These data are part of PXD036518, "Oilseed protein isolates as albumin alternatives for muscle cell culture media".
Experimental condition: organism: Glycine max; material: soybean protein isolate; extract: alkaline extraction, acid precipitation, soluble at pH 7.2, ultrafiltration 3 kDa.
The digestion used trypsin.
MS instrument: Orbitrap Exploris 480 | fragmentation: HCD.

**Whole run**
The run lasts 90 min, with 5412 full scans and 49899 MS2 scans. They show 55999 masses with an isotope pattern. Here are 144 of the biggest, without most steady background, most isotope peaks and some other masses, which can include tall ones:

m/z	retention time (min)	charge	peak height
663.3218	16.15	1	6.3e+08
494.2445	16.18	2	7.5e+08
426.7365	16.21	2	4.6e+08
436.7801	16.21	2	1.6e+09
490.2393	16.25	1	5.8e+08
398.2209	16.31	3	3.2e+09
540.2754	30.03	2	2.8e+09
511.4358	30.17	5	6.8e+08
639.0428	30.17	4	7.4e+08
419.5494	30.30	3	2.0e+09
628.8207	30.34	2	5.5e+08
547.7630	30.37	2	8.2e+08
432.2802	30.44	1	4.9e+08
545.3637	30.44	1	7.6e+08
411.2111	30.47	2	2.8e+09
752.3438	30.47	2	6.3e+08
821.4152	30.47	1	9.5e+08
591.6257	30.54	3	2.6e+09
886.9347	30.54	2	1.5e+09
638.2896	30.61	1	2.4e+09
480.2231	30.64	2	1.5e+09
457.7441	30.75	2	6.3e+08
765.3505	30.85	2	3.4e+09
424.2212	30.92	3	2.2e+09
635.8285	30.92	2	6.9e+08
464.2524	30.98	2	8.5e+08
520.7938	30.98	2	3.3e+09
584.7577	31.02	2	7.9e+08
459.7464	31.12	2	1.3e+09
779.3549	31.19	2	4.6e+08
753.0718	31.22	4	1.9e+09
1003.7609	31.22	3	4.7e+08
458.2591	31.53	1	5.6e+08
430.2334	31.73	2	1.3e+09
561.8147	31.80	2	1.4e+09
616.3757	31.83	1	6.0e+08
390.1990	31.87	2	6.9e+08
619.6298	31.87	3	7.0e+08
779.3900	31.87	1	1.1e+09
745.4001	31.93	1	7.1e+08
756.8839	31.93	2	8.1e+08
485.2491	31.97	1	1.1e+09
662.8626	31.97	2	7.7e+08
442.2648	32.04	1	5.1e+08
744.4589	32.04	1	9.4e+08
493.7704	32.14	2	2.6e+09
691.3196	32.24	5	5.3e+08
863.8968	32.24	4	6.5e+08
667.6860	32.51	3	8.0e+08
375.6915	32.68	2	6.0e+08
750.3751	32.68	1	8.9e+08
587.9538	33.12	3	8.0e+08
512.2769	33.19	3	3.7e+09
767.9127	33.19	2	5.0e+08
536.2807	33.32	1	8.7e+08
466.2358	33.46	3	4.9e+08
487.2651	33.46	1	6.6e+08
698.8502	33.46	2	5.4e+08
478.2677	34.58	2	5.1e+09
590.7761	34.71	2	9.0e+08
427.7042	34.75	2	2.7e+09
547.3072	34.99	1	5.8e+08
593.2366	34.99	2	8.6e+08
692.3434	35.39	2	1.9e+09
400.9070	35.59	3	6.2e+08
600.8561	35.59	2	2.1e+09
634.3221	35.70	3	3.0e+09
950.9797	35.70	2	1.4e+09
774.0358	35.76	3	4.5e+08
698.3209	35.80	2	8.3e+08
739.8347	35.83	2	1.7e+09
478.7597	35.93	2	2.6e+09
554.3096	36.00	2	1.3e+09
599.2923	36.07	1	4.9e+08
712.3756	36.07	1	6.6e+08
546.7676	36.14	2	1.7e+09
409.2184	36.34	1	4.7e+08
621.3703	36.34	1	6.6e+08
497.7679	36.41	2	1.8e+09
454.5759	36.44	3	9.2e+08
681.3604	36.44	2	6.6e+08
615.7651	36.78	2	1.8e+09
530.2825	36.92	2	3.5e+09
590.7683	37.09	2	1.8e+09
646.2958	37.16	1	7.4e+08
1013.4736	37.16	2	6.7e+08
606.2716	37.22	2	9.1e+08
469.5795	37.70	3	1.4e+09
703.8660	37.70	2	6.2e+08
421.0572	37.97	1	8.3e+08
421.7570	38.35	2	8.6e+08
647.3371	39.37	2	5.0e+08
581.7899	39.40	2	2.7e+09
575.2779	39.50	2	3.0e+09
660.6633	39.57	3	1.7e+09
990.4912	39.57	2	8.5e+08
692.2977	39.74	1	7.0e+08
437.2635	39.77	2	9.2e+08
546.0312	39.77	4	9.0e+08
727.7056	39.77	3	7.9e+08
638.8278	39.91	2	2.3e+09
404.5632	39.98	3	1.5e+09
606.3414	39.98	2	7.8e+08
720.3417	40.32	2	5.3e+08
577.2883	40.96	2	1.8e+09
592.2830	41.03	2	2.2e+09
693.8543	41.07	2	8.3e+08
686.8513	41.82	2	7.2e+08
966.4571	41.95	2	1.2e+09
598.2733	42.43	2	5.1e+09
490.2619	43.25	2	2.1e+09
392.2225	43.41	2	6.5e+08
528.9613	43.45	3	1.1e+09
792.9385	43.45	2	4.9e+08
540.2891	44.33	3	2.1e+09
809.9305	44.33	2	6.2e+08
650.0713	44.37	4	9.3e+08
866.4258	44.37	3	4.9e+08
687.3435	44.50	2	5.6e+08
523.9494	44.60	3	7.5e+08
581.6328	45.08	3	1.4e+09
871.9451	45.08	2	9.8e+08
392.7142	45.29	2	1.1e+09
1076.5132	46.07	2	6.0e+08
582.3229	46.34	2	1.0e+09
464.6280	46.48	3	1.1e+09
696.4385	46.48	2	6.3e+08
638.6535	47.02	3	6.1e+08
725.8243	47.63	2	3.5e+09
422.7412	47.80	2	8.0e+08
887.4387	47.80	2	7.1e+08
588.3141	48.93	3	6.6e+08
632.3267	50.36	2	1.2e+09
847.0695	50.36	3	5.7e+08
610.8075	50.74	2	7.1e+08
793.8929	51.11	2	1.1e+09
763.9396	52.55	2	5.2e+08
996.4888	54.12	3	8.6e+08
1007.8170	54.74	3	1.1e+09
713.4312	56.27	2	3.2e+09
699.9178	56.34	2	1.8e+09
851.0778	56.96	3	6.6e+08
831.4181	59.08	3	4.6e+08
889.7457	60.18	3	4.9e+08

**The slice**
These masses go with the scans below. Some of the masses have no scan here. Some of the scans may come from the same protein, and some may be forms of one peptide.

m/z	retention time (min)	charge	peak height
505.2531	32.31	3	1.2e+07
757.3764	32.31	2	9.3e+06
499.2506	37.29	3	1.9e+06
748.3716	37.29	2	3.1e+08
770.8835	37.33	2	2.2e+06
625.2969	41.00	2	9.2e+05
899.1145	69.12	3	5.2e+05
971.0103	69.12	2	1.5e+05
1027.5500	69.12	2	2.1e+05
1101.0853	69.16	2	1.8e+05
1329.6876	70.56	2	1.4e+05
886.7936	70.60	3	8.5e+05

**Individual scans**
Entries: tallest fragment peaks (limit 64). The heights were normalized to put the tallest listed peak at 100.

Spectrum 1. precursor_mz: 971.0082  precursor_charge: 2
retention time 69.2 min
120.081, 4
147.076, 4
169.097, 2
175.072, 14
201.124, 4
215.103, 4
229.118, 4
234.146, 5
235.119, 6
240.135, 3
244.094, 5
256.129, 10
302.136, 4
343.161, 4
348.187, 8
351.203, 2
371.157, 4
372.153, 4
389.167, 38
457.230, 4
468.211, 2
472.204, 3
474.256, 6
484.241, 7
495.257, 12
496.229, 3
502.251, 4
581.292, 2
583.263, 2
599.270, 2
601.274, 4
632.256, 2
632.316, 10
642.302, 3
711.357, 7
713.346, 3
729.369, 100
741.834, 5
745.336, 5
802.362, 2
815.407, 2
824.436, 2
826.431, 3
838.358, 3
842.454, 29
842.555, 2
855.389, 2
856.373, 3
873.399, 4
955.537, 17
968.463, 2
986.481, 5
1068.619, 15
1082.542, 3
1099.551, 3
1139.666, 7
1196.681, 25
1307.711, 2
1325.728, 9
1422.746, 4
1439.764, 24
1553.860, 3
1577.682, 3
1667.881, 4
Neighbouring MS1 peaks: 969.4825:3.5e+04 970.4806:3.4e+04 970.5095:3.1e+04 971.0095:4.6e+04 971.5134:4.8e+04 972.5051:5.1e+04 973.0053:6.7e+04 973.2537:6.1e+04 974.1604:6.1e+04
Fragment matches: y2 (234.146) | y3 (348.187) | y4 (495.257) | y5 (632.316) | y6 (729.369) | y7 (842.454) | y8 (955.537) | y9 (1068.619) | y10 (1139.666) | y11 (1196.681) | y12 (1325.728) | y13 (1439.764) | y15 (1667.881) | b2 (175.072) | b4 (389.167) | b5 (502.251) | b7 (745.336) | b8 (802.362) | b9 (873.399) | b10 (986.481) | y6-H2O (711.357) | y7-H2O (824.436) | y12-H2O (1307.711) | y13-NH3 (1422.746) | b3-H2O (256.129) | b4-H2O (371.157) | b5-H2O (484.241) | b6-NH3 (599.270) | b9-H2O (855.389) | b9-NH3 (856.373) | b10-H2O (968.463) | b11-NH3 (1082.542) | a2 (147.076) | a5 (474.256) | int DI-CO (201.124) | int VD (215.103) | int DI (229.118) | int PH (235.119) | int NE (244.094) | int SVD (302.136) | int DIN (343.161) | int NEGA (372.153) | int DINE (472.204) | int PHFN (496.229) | int PHFNS (583.263) | immonium F (120.081)
Shortlist: {"SSVDINEGALLLPHFNSK": 0.99}

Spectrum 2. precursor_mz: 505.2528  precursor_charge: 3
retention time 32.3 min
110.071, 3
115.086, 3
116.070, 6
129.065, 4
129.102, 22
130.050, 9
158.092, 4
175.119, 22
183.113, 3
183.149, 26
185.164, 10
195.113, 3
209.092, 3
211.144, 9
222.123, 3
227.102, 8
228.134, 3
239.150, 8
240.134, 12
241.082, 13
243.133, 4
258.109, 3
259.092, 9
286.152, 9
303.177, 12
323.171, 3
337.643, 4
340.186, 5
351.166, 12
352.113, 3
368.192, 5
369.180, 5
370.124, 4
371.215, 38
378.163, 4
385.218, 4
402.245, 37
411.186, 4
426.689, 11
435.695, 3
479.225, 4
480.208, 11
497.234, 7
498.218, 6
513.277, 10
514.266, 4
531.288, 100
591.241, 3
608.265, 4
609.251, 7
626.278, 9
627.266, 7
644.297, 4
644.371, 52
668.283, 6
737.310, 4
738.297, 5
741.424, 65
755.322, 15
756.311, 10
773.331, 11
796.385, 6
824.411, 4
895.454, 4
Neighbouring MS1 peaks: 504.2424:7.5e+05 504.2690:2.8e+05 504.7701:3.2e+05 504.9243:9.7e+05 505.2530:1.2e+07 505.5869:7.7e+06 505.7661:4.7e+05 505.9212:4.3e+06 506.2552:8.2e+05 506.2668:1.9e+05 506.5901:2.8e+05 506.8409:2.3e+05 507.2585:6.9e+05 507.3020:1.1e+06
Fragment matches: y1 (175.119) | y2 (303.177) | y3 (402.245) | y4 (531.288) | y5 (644.371) | y6 (741.424) | y6++ (371.215) | b6 (773.331) | b7++ (435.695) | y1-NH3 (158.092) | y2-NH3 (286.152) | y3-NH3 (385.218) | y4-H2O (513.277) | y4-NH3 (514.266) | b2-H2O (239.150) | b2-NH3 (240.134) | b3-H2O (368.192) | b3-NH3 (369.180) | b4-H2O (497.234) | b4-NH3 (498.218) | b5-H2O (626.278) | b5-NH3 (627.266) | b6-H2O (755.322) | b6-NH3 (756.311) | b6-H2O++ (378.163) | b7-H2O++ (426.689) | int PL-CO (183.149) | int EP-H2O (209.092) | int PL (211.144) | int EP (227.102) | int VQ (228.134) | int Q[Deamidated]E-H2O (241.082) | int LE (243.133) | int Q[Deamidated]E (259.092) | int EPL (340.186)
Shortlist: {"QKQ[Deamidated]EEEPLEVQR": 0.98}

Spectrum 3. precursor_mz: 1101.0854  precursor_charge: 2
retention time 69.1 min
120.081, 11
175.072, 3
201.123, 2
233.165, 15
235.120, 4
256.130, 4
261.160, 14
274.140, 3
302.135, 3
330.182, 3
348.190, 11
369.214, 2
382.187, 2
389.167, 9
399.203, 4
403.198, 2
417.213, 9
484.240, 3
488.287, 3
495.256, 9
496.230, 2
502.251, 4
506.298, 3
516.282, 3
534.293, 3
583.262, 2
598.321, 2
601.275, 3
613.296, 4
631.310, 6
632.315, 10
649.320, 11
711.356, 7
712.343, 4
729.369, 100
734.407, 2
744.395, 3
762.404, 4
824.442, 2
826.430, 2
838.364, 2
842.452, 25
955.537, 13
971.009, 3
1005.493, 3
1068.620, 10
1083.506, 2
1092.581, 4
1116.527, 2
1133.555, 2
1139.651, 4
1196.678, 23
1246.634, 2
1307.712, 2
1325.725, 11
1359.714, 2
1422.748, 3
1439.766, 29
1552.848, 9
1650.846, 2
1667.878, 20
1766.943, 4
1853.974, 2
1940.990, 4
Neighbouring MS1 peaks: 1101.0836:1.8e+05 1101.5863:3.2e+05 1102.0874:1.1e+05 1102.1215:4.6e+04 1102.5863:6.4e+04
Compared with scan 1, this peptide measures about 260.15 Da heavier. Shared peaks include that scan's y7, y8, y9, y10, y11, y12, y13 and y15. Shifted by that mass: that scan's b4 to 649.320 (b6 here), b5 to 762.404 (b7 here), b7 to 1005.493 (b9 here), b9 to 1133.555 (b11 here), b10 to 1246.634 (b12 here).
Fragment matches: y4 (495.256) | y5 (632.315) | y6 (729.369) | y7 (842.452) | y8 (955.537) | y9 (1068.620) | y10 (1139.651) | y11 (1196.678) | y12 (1325.725) | y13 (1439.766) | y14 (1552.848) | y15 (1667.878) | y16 (1766.943) | y18++ (971.009) | b2 (261.160) | b3 (348.190) | b5 (534.293) | b6 (649.320) | b7 (762.404) | b9 (1005.493) | b11 (1133.555) | b12 (1246.634) | b13 (1359.714) | b17 (1853.974) | y6-H2O (711.356) | y6-NH3 (712.343) | y7-H2O (824.442) | y12-H2O (1307.712) | y13-NH3 (1422.748) | y15-NH3 (1650.846) | b3-H2O (330.182) | b4-H2O (417.213) | b5-H2O (516.282) | b6-H2O (631.310) | b7-H2O (744.395) | b11-NH3 (1116.527) | a2 (233.165) | a5 (506.298) | a7 (734.407) | int SS (175.072) | int LS (201.123) | int PH (235.120) | int SSV-H2O (256.130) | int SSV (274.140) | int SVD (302.135) | int PHF (382.187) | int SSVD (389.167) | int PHFN (496.230) | int PHFNS (583.262) | immonium F (120.081)
Shortlist: {"FLSSVDINEGALLLPHFNSK": 0.99}

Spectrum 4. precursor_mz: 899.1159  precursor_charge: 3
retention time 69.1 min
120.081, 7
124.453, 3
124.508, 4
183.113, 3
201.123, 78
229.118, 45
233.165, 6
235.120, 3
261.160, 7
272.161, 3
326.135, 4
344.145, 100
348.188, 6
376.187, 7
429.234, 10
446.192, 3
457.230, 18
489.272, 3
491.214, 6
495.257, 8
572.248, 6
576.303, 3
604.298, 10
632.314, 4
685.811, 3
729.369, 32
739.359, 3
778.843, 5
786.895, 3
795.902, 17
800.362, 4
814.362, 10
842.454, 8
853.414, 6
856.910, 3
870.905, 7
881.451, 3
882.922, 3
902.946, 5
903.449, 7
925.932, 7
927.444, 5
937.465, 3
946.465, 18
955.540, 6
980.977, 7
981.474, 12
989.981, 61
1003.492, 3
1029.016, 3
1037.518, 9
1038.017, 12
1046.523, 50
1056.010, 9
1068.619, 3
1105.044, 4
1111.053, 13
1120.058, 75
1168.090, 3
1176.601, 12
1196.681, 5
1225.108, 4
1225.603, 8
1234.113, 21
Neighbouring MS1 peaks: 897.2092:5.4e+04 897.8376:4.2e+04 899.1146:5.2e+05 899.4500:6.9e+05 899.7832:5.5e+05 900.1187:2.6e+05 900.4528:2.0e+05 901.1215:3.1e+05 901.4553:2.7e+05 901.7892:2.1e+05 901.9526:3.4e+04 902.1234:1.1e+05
Against scan 3, this peptide measures about 494.17 Da heavier. Recurring here: that scan's y4, y5, y6, y7, y8, y9 and y11.
Fragment matches: y3 (348.188) | y4 (495.257) | y5 (632.314) | y6 (729.369) | y7 (842.454) | y8 (955.540) | y9 (1068.619) | y11 (1196.681) | y13++ (739.359) | y14++ (795.902) | y15++ (853.414) | y16++ (902.946) | y17++ (946.465) | y18++ (989.981) | y19++ (1046.523) | y20++ (1120.058) | y21++ (1176.601) | y22++ (1234.113) | b2 (229.118) | b3 (344.145) | b4 (457.230) | b5 (604.298) | y14-H2O++ (786.895) | y17-H2O++ (937.465) | y18-H2O++ (980.977) | y18-NH3++ (981.474) | y19-H2O++ (1037.518) | y19-NH3++ (1038.017) | y20-H2O++ (1111.053) | y21-NH3++ (1168.090) | y22-H2O++ (1225.108) | y22-NH3++ (1225.603) | b3-H2O (326.135) | a2 (201.123) | a4 (429.234) | a5 (576.303) | int IF-CO (233.165) | int PH (235.120) | int IF (261.160) | int DIF (376.187) | int LDIF (489.272) | immonium F (120.081) | y16++ isotope (903.449)
Shortlist: {"DLDIFLSSVDINEGALLLPHFNSK, carrying a potassium ion in place of a proton (+37.956 Da) at an undetermined site": 0.90}

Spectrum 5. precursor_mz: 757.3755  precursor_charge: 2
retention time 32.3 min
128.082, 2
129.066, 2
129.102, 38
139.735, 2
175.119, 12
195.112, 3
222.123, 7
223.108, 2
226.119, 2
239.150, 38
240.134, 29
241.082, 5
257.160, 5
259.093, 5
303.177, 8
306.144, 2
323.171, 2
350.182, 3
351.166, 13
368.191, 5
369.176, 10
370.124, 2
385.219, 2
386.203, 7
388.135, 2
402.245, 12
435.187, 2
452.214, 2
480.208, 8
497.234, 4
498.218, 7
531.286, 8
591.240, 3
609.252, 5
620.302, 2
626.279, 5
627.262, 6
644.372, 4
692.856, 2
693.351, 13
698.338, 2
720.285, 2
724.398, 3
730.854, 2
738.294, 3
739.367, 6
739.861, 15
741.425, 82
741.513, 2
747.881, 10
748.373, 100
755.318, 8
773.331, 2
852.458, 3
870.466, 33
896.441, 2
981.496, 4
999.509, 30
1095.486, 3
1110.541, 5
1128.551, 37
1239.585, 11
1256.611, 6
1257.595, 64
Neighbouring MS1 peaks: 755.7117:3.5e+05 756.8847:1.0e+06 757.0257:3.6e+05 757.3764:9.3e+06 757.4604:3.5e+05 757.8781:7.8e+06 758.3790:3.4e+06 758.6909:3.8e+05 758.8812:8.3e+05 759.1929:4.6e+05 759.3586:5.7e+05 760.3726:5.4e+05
The same neutral mass as scan 2, at another charge and at about the same time. The peaks in common include scan 2's b6, y1, y2, y3, y4, y5 and y6.
Fragment matches: y1 (175.119) | y2 (303.177) | y3 (402.245) | y4 (531.286) | y5 (644.372) | y6 (741.425) | y7 (870.466) | y8 (999.509) | y9 (1128.551) | y10 (1257.595) | y11++ (693.351) | b2 (257.160) | b3 (386.203) | b6 (773.331) | y3-NH3 (385.219) | y6-NH3 (724.398) | y7-H2O (852.458) | y8-H2O (981.496) | y9-H2O (1110.541) | y10-H2O (1239.585) | b2-H2O (239.150) | b2-NH3 (240.134) | b3-H2O (368.191) | b3-NH3 (369.176) | b4-H2O (497.234) | b4-NH3 (498.218) | b5-H2O (626.279) | b5-NH3 (627.262) | b6-H2O (755.318) | b9-NH3 (1095.486) | precursor-H2O++ (748.373) | int Q[Deamidated]E-H2O (241.082) | int Q[Deamidated]E (259.093) | int Q[Deamidated]EE-H2O (370.124) | int Q[Deamidated]EE (388.135)
Shortlist: {"QKQ[Deamidated]EEEPLEVQR": 0.99}

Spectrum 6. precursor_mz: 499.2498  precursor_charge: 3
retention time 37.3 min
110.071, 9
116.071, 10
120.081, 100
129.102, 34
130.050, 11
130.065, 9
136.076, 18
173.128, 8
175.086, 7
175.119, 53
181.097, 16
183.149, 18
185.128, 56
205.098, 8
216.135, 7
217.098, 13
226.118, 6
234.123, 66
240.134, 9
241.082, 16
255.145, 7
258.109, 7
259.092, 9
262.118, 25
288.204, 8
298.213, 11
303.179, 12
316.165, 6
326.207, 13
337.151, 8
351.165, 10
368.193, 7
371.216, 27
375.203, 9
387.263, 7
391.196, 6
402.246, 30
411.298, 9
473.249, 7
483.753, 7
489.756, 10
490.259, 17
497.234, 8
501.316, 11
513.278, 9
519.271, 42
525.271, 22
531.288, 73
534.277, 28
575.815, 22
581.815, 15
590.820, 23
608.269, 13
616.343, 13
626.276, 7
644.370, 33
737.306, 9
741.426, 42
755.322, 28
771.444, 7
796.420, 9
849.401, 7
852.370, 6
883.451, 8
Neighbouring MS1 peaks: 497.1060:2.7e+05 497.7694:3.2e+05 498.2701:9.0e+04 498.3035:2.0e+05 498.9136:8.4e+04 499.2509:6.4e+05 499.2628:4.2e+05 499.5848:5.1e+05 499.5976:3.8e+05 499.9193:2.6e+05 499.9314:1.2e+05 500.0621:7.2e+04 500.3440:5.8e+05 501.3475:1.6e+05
Relative to scan 5, this peptide measures about 18.01 Da lighter. The peaks in common include scan 5's y1, y2, y3, y4, y5 and y6. Moved by the same mass: that scan's b3 to 368.193, b6 to 755.322.
Fragment matches: y1 (175.119) | y2 (303.179) | y3 (402.246) | y4 (531.288) | y5 (644.370) | y6 (741.426) | y6++ (371.216) | b2 (240.134) | b3 (368.193) | b4 (497.234) | b5 (626.276) | b6 (755.322) | b7 (852.370) | y4-H2O (513.278) | b3-NH3 (351.165) | b5-H2O (608.269) | b6-H2O (737.306)
Shortlist: {"[Gln->pyro-Glu]-QKQEEEPLEVQR": 0.99}

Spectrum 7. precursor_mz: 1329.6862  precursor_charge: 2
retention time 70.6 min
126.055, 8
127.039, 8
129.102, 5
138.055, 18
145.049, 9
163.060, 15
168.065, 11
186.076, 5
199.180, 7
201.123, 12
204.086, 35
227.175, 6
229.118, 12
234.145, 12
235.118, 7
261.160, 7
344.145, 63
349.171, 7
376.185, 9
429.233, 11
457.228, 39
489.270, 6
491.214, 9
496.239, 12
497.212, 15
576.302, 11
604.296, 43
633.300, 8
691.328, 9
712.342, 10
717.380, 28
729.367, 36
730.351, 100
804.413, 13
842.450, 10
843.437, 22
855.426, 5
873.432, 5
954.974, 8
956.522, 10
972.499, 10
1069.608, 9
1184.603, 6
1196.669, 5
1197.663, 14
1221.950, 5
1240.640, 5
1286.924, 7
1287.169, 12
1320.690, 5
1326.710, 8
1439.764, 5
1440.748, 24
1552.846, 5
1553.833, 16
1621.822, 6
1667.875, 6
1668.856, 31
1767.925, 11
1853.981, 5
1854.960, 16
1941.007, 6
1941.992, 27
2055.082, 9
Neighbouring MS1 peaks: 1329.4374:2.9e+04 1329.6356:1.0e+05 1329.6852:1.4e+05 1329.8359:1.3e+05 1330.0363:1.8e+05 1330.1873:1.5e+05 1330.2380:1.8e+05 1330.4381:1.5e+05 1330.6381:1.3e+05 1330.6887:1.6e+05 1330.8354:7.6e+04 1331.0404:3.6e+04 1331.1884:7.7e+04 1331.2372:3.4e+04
Compared with scan 4, this peptide measures about 36.97 Da lighter. Recurring here: scan 4's b2, b3, b4 and b5.
Fragment matches: y2 (234.145) | y3 (349.171) | y4 (496.239) | y5 (633.300) | y6 (730.351) | y7 (843.437) | y8 (956.522) | y9 (1069.608) | y11 (1197.663) | y12 (1326.710) | y13 (1440.748) | y14 (1553.833) | y15 (1668.856) | y16 (1767.925) | y17 (1854.960) | y18 (1941.992) | y19 (2055.082) | b2 (229.118) | b3 (344.145) | b4 (457.228) | b5 (604.296) | b6 (717.380) | b7 (804.413) | y1-H2O (129.102) | y6-H2O (712.342) | b8-H2O (873.432) | b9-H2O (972.499) | a2 (201.123) | a4 (429.233) | a5 (576.302) | precursor-H2O++ (1320.690) | int LL-CO (199.180) | int LL (227.175) | int PH (235.118) | int IF (261.160) | int DIF (376.185) | int LDIF (489.270) | int PHFN[Deamidated] (497.212)
Shortlist: {"DLDIFLSSVDINEGALLLPHFN[Deamidated]SK": 0.98}

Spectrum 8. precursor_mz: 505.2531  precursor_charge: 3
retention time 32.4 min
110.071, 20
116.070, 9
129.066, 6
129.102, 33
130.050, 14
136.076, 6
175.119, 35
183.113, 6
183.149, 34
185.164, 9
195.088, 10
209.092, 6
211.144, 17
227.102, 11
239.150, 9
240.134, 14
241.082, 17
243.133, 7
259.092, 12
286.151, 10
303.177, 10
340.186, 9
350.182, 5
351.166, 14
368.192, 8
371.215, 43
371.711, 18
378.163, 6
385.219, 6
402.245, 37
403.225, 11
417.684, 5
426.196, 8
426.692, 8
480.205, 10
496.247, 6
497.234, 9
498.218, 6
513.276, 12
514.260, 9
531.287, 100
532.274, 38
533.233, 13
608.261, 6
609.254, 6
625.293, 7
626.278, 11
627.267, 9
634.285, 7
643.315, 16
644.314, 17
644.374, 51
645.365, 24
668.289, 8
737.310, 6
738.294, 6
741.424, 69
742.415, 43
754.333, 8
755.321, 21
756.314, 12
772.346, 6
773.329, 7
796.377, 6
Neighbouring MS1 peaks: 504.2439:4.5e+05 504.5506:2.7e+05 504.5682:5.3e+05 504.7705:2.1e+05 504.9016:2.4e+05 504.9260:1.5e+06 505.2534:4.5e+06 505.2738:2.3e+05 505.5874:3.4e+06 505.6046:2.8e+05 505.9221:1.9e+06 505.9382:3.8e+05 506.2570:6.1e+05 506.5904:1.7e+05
Same precursor as scan 2 and at about the same time. Recurring here: that scan's b6, y1, y2, y3, y4, y5, y6 and y6++.
Fragment matches: y1 (175.119) | y2 (303.177) | y3 (402.245) | y4 (531.287) | y5 (644.374) | y6 (741.424) | y6++ (371.215) | b6 (773.329) | y2-NH3 (286.151) | y3-NH3 (385.219) | y4-H2O (513.276) | y4-NH3 (514.260) | b2-H2O (239.150) | b2-NH3 (240.134) | b3-H2O (368.192) | b4-H2O (497.234) | b4-NH3 (498.218) | b5-H2O (626.278) | b5-NH3 (627.267) | b6-H2O (755.321) | b6-H2O++ (378.163) | b7-H2O++ (426.692) | int PL-CO (183.149) | int EP-H2O (209.092) | int PL (211.144) | int EP (227.102) | int Q[Deamidated]E-H2O (241.082) | int LE (243.133) | int Q[Deamidated]E (259.092) | int EPL (340.186)
Shortlist: {"QKQ[Deamidated]EEEPLEVQR": 0.50, "QKQEEEPLEVQR selected as M+1": 0.20, "something unlisted": 0.30}

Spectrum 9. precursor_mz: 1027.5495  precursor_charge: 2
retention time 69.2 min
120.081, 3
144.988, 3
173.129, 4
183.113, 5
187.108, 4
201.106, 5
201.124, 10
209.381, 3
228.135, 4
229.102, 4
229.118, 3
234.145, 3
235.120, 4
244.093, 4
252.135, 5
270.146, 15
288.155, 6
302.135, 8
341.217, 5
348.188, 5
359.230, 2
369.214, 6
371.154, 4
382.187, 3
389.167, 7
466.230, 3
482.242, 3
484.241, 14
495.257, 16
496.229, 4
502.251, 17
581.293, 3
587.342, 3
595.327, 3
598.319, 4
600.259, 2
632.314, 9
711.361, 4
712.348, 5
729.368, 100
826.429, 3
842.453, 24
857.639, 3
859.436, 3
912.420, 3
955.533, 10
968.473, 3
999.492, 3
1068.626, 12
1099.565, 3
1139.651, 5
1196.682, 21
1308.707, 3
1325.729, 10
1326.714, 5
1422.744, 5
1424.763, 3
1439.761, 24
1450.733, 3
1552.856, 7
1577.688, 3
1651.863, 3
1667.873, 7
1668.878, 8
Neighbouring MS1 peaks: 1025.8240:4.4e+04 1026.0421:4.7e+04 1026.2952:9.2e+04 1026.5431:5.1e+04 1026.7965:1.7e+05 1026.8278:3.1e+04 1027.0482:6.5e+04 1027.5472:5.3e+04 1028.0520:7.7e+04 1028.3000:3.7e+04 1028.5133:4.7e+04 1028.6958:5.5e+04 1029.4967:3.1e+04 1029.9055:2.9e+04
Compared with scan 1, this peptide measures about 113.08 Da heavier. The two peak together, so the shorter may have broken off the longer in the ion source. Recurring here: scan 1's y5, y7, y8, y9, y10, y11, y13 and y15. Moved by the same mass: scan 1's b2 to 288.155 (b3 here), b4 to 502.251 (b5 here), b10 to 1099.565 (b11 here).
Fragment matches: y2 (234.145) | y3 (348.188) | y4 (495.257) | y5 (632.314) | y7 (842.453) | y8 (955.533) | y9 (1068.626) | y10 (1139.651) | y11 (1196.682) | y13 (1439.761) | y14 (1552.856) | y15 (1667.873) | b2 (201.124) | b3 (288.155) | b5 (502.251) | b7 (729.368) | b11 (1099.565) | b13 (1325.729) | y13-NH3 (1422.744) | b2-H2O (183.113) | b3-H2O (270.146) | b4-H2O (369.214) | b5-H2O (484.241) | b7-H2O (711.361) | b7-NH3 (712.348) | b10-H2O (968.473) | b13-NH3 (1308.707) | a2 (173.129) | int SV (187.108) | int IN (228.135) | int DI (229.118) | int PH (235.120) | int NE (244.093) | int SVD (302.135) | int PHF (382.187) | int SSVD (389.167) | int PHFN (496.229) | immonium F (120.081) | y15 isotope (1668.878)
Shortlist: {"LSSVDINEGALLLPHFNSK": 0.99}

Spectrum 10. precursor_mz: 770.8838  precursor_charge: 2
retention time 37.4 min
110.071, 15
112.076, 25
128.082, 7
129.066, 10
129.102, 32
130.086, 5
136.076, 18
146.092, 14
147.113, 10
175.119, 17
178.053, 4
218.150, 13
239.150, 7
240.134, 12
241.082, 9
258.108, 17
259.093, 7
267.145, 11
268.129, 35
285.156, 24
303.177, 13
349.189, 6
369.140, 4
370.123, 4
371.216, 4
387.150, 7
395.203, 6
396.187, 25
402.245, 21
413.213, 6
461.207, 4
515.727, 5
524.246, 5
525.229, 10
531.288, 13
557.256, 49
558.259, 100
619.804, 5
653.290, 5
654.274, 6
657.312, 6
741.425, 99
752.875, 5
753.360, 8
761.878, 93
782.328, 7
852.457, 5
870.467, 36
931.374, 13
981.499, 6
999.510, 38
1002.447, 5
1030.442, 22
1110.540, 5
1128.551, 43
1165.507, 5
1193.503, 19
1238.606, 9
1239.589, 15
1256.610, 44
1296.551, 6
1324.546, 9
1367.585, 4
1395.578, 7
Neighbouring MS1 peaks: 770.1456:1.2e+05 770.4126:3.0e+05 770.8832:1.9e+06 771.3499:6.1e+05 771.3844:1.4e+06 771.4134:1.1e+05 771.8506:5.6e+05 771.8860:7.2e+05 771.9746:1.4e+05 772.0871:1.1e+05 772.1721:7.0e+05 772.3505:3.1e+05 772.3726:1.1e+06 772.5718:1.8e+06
Compared with scan 2, this peptide measures about 27.02 Da heavier. Shared peaks include scan 2's y1, y2, y3, y4, y6 and y6++.
Fragment matches: y1 (175.119) | y2 (303.177) | y3 (402.245) | y4 (531.288) | y6 (741.425) | y6++ (371.216) | y7 (870.467) | y8 (999.510) | y9 (1128.551) | y10 (1256.610) | b2 (285.156) | b3 (413.213) | b10++ (619.804) | y7-H2O (852.457) | y8-H2O (981.499) | y9-H2O (1110.540) | y10-NH3 (1239.589) | b2-H2O (267.145) | b2-NH3 (268.129) | b3-H2O (395.203) | b3-NH3 (396.187) | b4-H2O (524.246) | b4-NH3 (525.229) | b5-H2O (653.290) | b5-NH3 (654.274) | b6-H2O (782.328) | precursor-H2O++ (761.878) | int EE-H2O (241.082) | int QE (258.108) | int EE (259.093) | int QEE-H2O (369.140) | int QEE (387.150)
Shortlist: {"QK[Formyl]QEEEPLEVQR": 0.90}

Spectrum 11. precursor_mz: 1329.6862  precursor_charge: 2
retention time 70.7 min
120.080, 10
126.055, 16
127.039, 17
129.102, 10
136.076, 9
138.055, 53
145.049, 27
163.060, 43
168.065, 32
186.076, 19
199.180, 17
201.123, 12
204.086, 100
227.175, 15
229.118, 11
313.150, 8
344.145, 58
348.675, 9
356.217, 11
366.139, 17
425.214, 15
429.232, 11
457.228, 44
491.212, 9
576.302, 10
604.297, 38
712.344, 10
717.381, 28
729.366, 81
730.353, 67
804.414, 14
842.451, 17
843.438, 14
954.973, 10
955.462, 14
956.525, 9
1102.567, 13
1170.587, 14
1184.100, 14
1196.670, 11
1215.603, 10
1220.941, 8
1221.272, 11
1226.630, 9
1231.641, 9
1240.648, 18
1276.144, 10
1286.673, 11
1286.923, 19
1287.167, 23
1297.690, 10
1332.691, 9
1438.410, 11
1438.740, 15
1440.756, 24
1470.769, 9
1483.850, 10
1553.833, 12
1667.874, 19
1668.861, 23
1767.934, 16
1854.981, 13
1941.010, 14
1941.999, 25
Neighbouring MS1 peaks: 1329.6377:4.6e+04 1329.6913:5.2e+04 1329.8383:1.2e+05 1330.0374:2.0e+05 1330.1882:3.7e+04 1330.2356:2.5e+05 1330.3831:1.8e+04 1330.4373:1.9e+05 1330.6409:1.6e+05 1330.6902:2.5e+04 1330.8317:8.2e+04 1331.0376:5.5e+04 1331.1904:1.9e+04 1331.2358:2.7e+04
Fragment matches: y6 (729.366) | y7 (842.451) | y11 (1196.670) | y13 (1440.756) | y14 (1553.833) | y15 (1668.861) | y16 (1767.934) | y18 (1941.999) | b2 (229.118) | b3 (344.145) | b4 (457.228) | b5 (604.297) | b6 (717.381) | b7 (804.414) | y1-H2O (129.102) | y6-NH3 (712.344) | a2 (201.123) | a4 (429.232) | a5 (576.302) | immonium F (120.080)
Shortlist: {"DLDIFLSSVDIN[Deamidated]EGALLLPHFNSK": 0.50, "DLDIFLSSVDINEGALLLPHFN[Deamidated]SK": 0.35, "something unlisted": 0.15}

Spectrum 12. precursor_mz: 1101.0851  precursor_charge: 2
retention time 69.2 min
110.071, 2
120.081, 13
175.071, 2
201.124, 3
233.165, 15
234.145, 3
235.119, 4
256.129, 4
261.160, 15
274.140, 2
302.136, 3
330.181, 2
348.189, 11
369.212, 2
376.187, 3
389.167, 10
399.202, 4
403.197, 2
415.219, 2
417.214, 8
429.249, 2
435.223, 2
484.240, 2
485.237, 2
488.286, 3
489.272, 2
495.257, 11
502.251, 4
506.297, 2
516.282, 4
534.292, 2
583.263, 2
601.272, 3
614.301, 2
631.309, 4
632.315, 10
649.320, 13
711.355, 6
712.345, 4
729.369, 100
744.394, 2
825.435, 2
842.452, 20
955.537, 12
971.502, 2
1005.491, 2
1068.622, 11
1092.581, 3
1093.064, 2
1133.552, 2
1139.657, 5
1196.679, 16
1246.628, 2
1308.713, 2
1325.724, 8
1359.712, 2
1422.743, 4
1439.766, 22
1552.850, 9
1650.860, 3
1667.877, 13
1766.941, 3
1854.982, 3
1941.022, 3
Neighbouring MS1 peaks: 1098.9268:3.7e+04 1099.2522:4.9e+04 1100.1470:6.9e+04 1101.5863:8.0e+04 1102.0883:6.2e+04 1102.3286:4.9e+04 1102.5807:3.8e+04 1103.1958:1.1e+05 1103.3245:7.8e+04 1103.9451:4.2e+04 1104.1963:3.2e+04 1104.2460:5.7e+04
Same precursor as scan 3 and at about the same time. Recurring here: that scan's y9, y10, y11, y12, y13, y14, y15 and y16.
Fragment matches: y2 (234.145) | y4 (495.257) | y5 (632.315) | y6 (729.369) | y7 (842.452) | y8 (955.537) | y9 (1068.622) | y10 (1139.657) | y11 (1196.679) | y12 (1325.724) | y13 (1439.766) | y14 (1552.850) | y15 (1667.877) | y16 (1766.941) | y18 (1941.022) | b2 (261.160) | b3 (348.189) | b4 (435.223) | b5 (534.292) | b6 (649.320) | b9 (1005.491) | b11 (1133.552) | b12 (1246.628) | b13 (1359.712) | y5-H2O (614.301) | y6-H2O (711.355) | y6-NH3 (712.345) | y13-NH3 (1422.743) | y15-NH3 (1650.860) | b3-H2O (330.181) | b4-H2O (417.214) | b5-H2O (516.282) | b6-H2O (631.309) | b7-H2O (744.394) | a2 (233.165) | a5 (506.297) | precursor-NH3++ (1092.581) | int SS (175.071) | int LS (201.124) | int PH (235.119) | int SSV-H2O (256.129) | int SSV (274.140) | int SVD (302.136) | int SSVD (389.167) | int SVDI (415.219) | int PHFNS (583.263) | immonium H (110.071) | immonium F (120.081)
Shortlist: {"FLSSVDINEGALLLPHFNSK": 0.99}

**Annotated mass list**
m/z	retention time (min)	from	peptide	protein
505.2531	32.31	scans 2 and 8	QKQ[Deamidated]EEEPLEVQR	CG-4
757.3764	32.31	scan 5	QKQ[Deamidated]EEEPLEVQR	CG-4
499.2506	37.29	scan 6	[Gln->pyro-Glu]-QKQEEEPLEVQR	CG-4
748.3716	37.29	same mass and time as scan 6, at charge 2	[Gln->pyro-Glu]-QKQEEEPLEVQR	CG-4
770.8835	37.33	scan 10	QK[Formyl]QEEEPLEVQR	CG-4
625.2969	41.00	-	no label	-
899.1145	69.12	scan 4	DLDIFLSSVDINEGALLLPHFNSK with a potassium ion in place of a proton (+37.956 Da); the site is not settled	CG-4
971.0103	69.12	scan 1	SSVDINEGALLLPHFNSK	CG-4
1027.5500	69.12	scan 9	LSSVDINEGALLLPHFNSK	CG-4
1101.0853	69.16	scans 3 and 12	FLSSVDINEGALLLPHFNSK	CG-4
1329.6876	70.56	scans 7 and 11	DLDIFLSSVDINEGALLLPHFN[Deamidated]SK	CG-4
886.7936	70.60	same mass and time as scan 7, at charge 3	DLDIFLSSVDINEGALLLPHFN[Deamidated]SK	CG-4

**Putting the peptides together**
- Scans 1, 2, 3, 4, 5, 6, 7, 9, 10, 11 and 12: 5 peptides of Beta-conglycinin beta subunit 2 (CG-4, F7J077). These scans cover residues 269-292 and 318-329 of its 439 residues. Scan 8 may belong here too.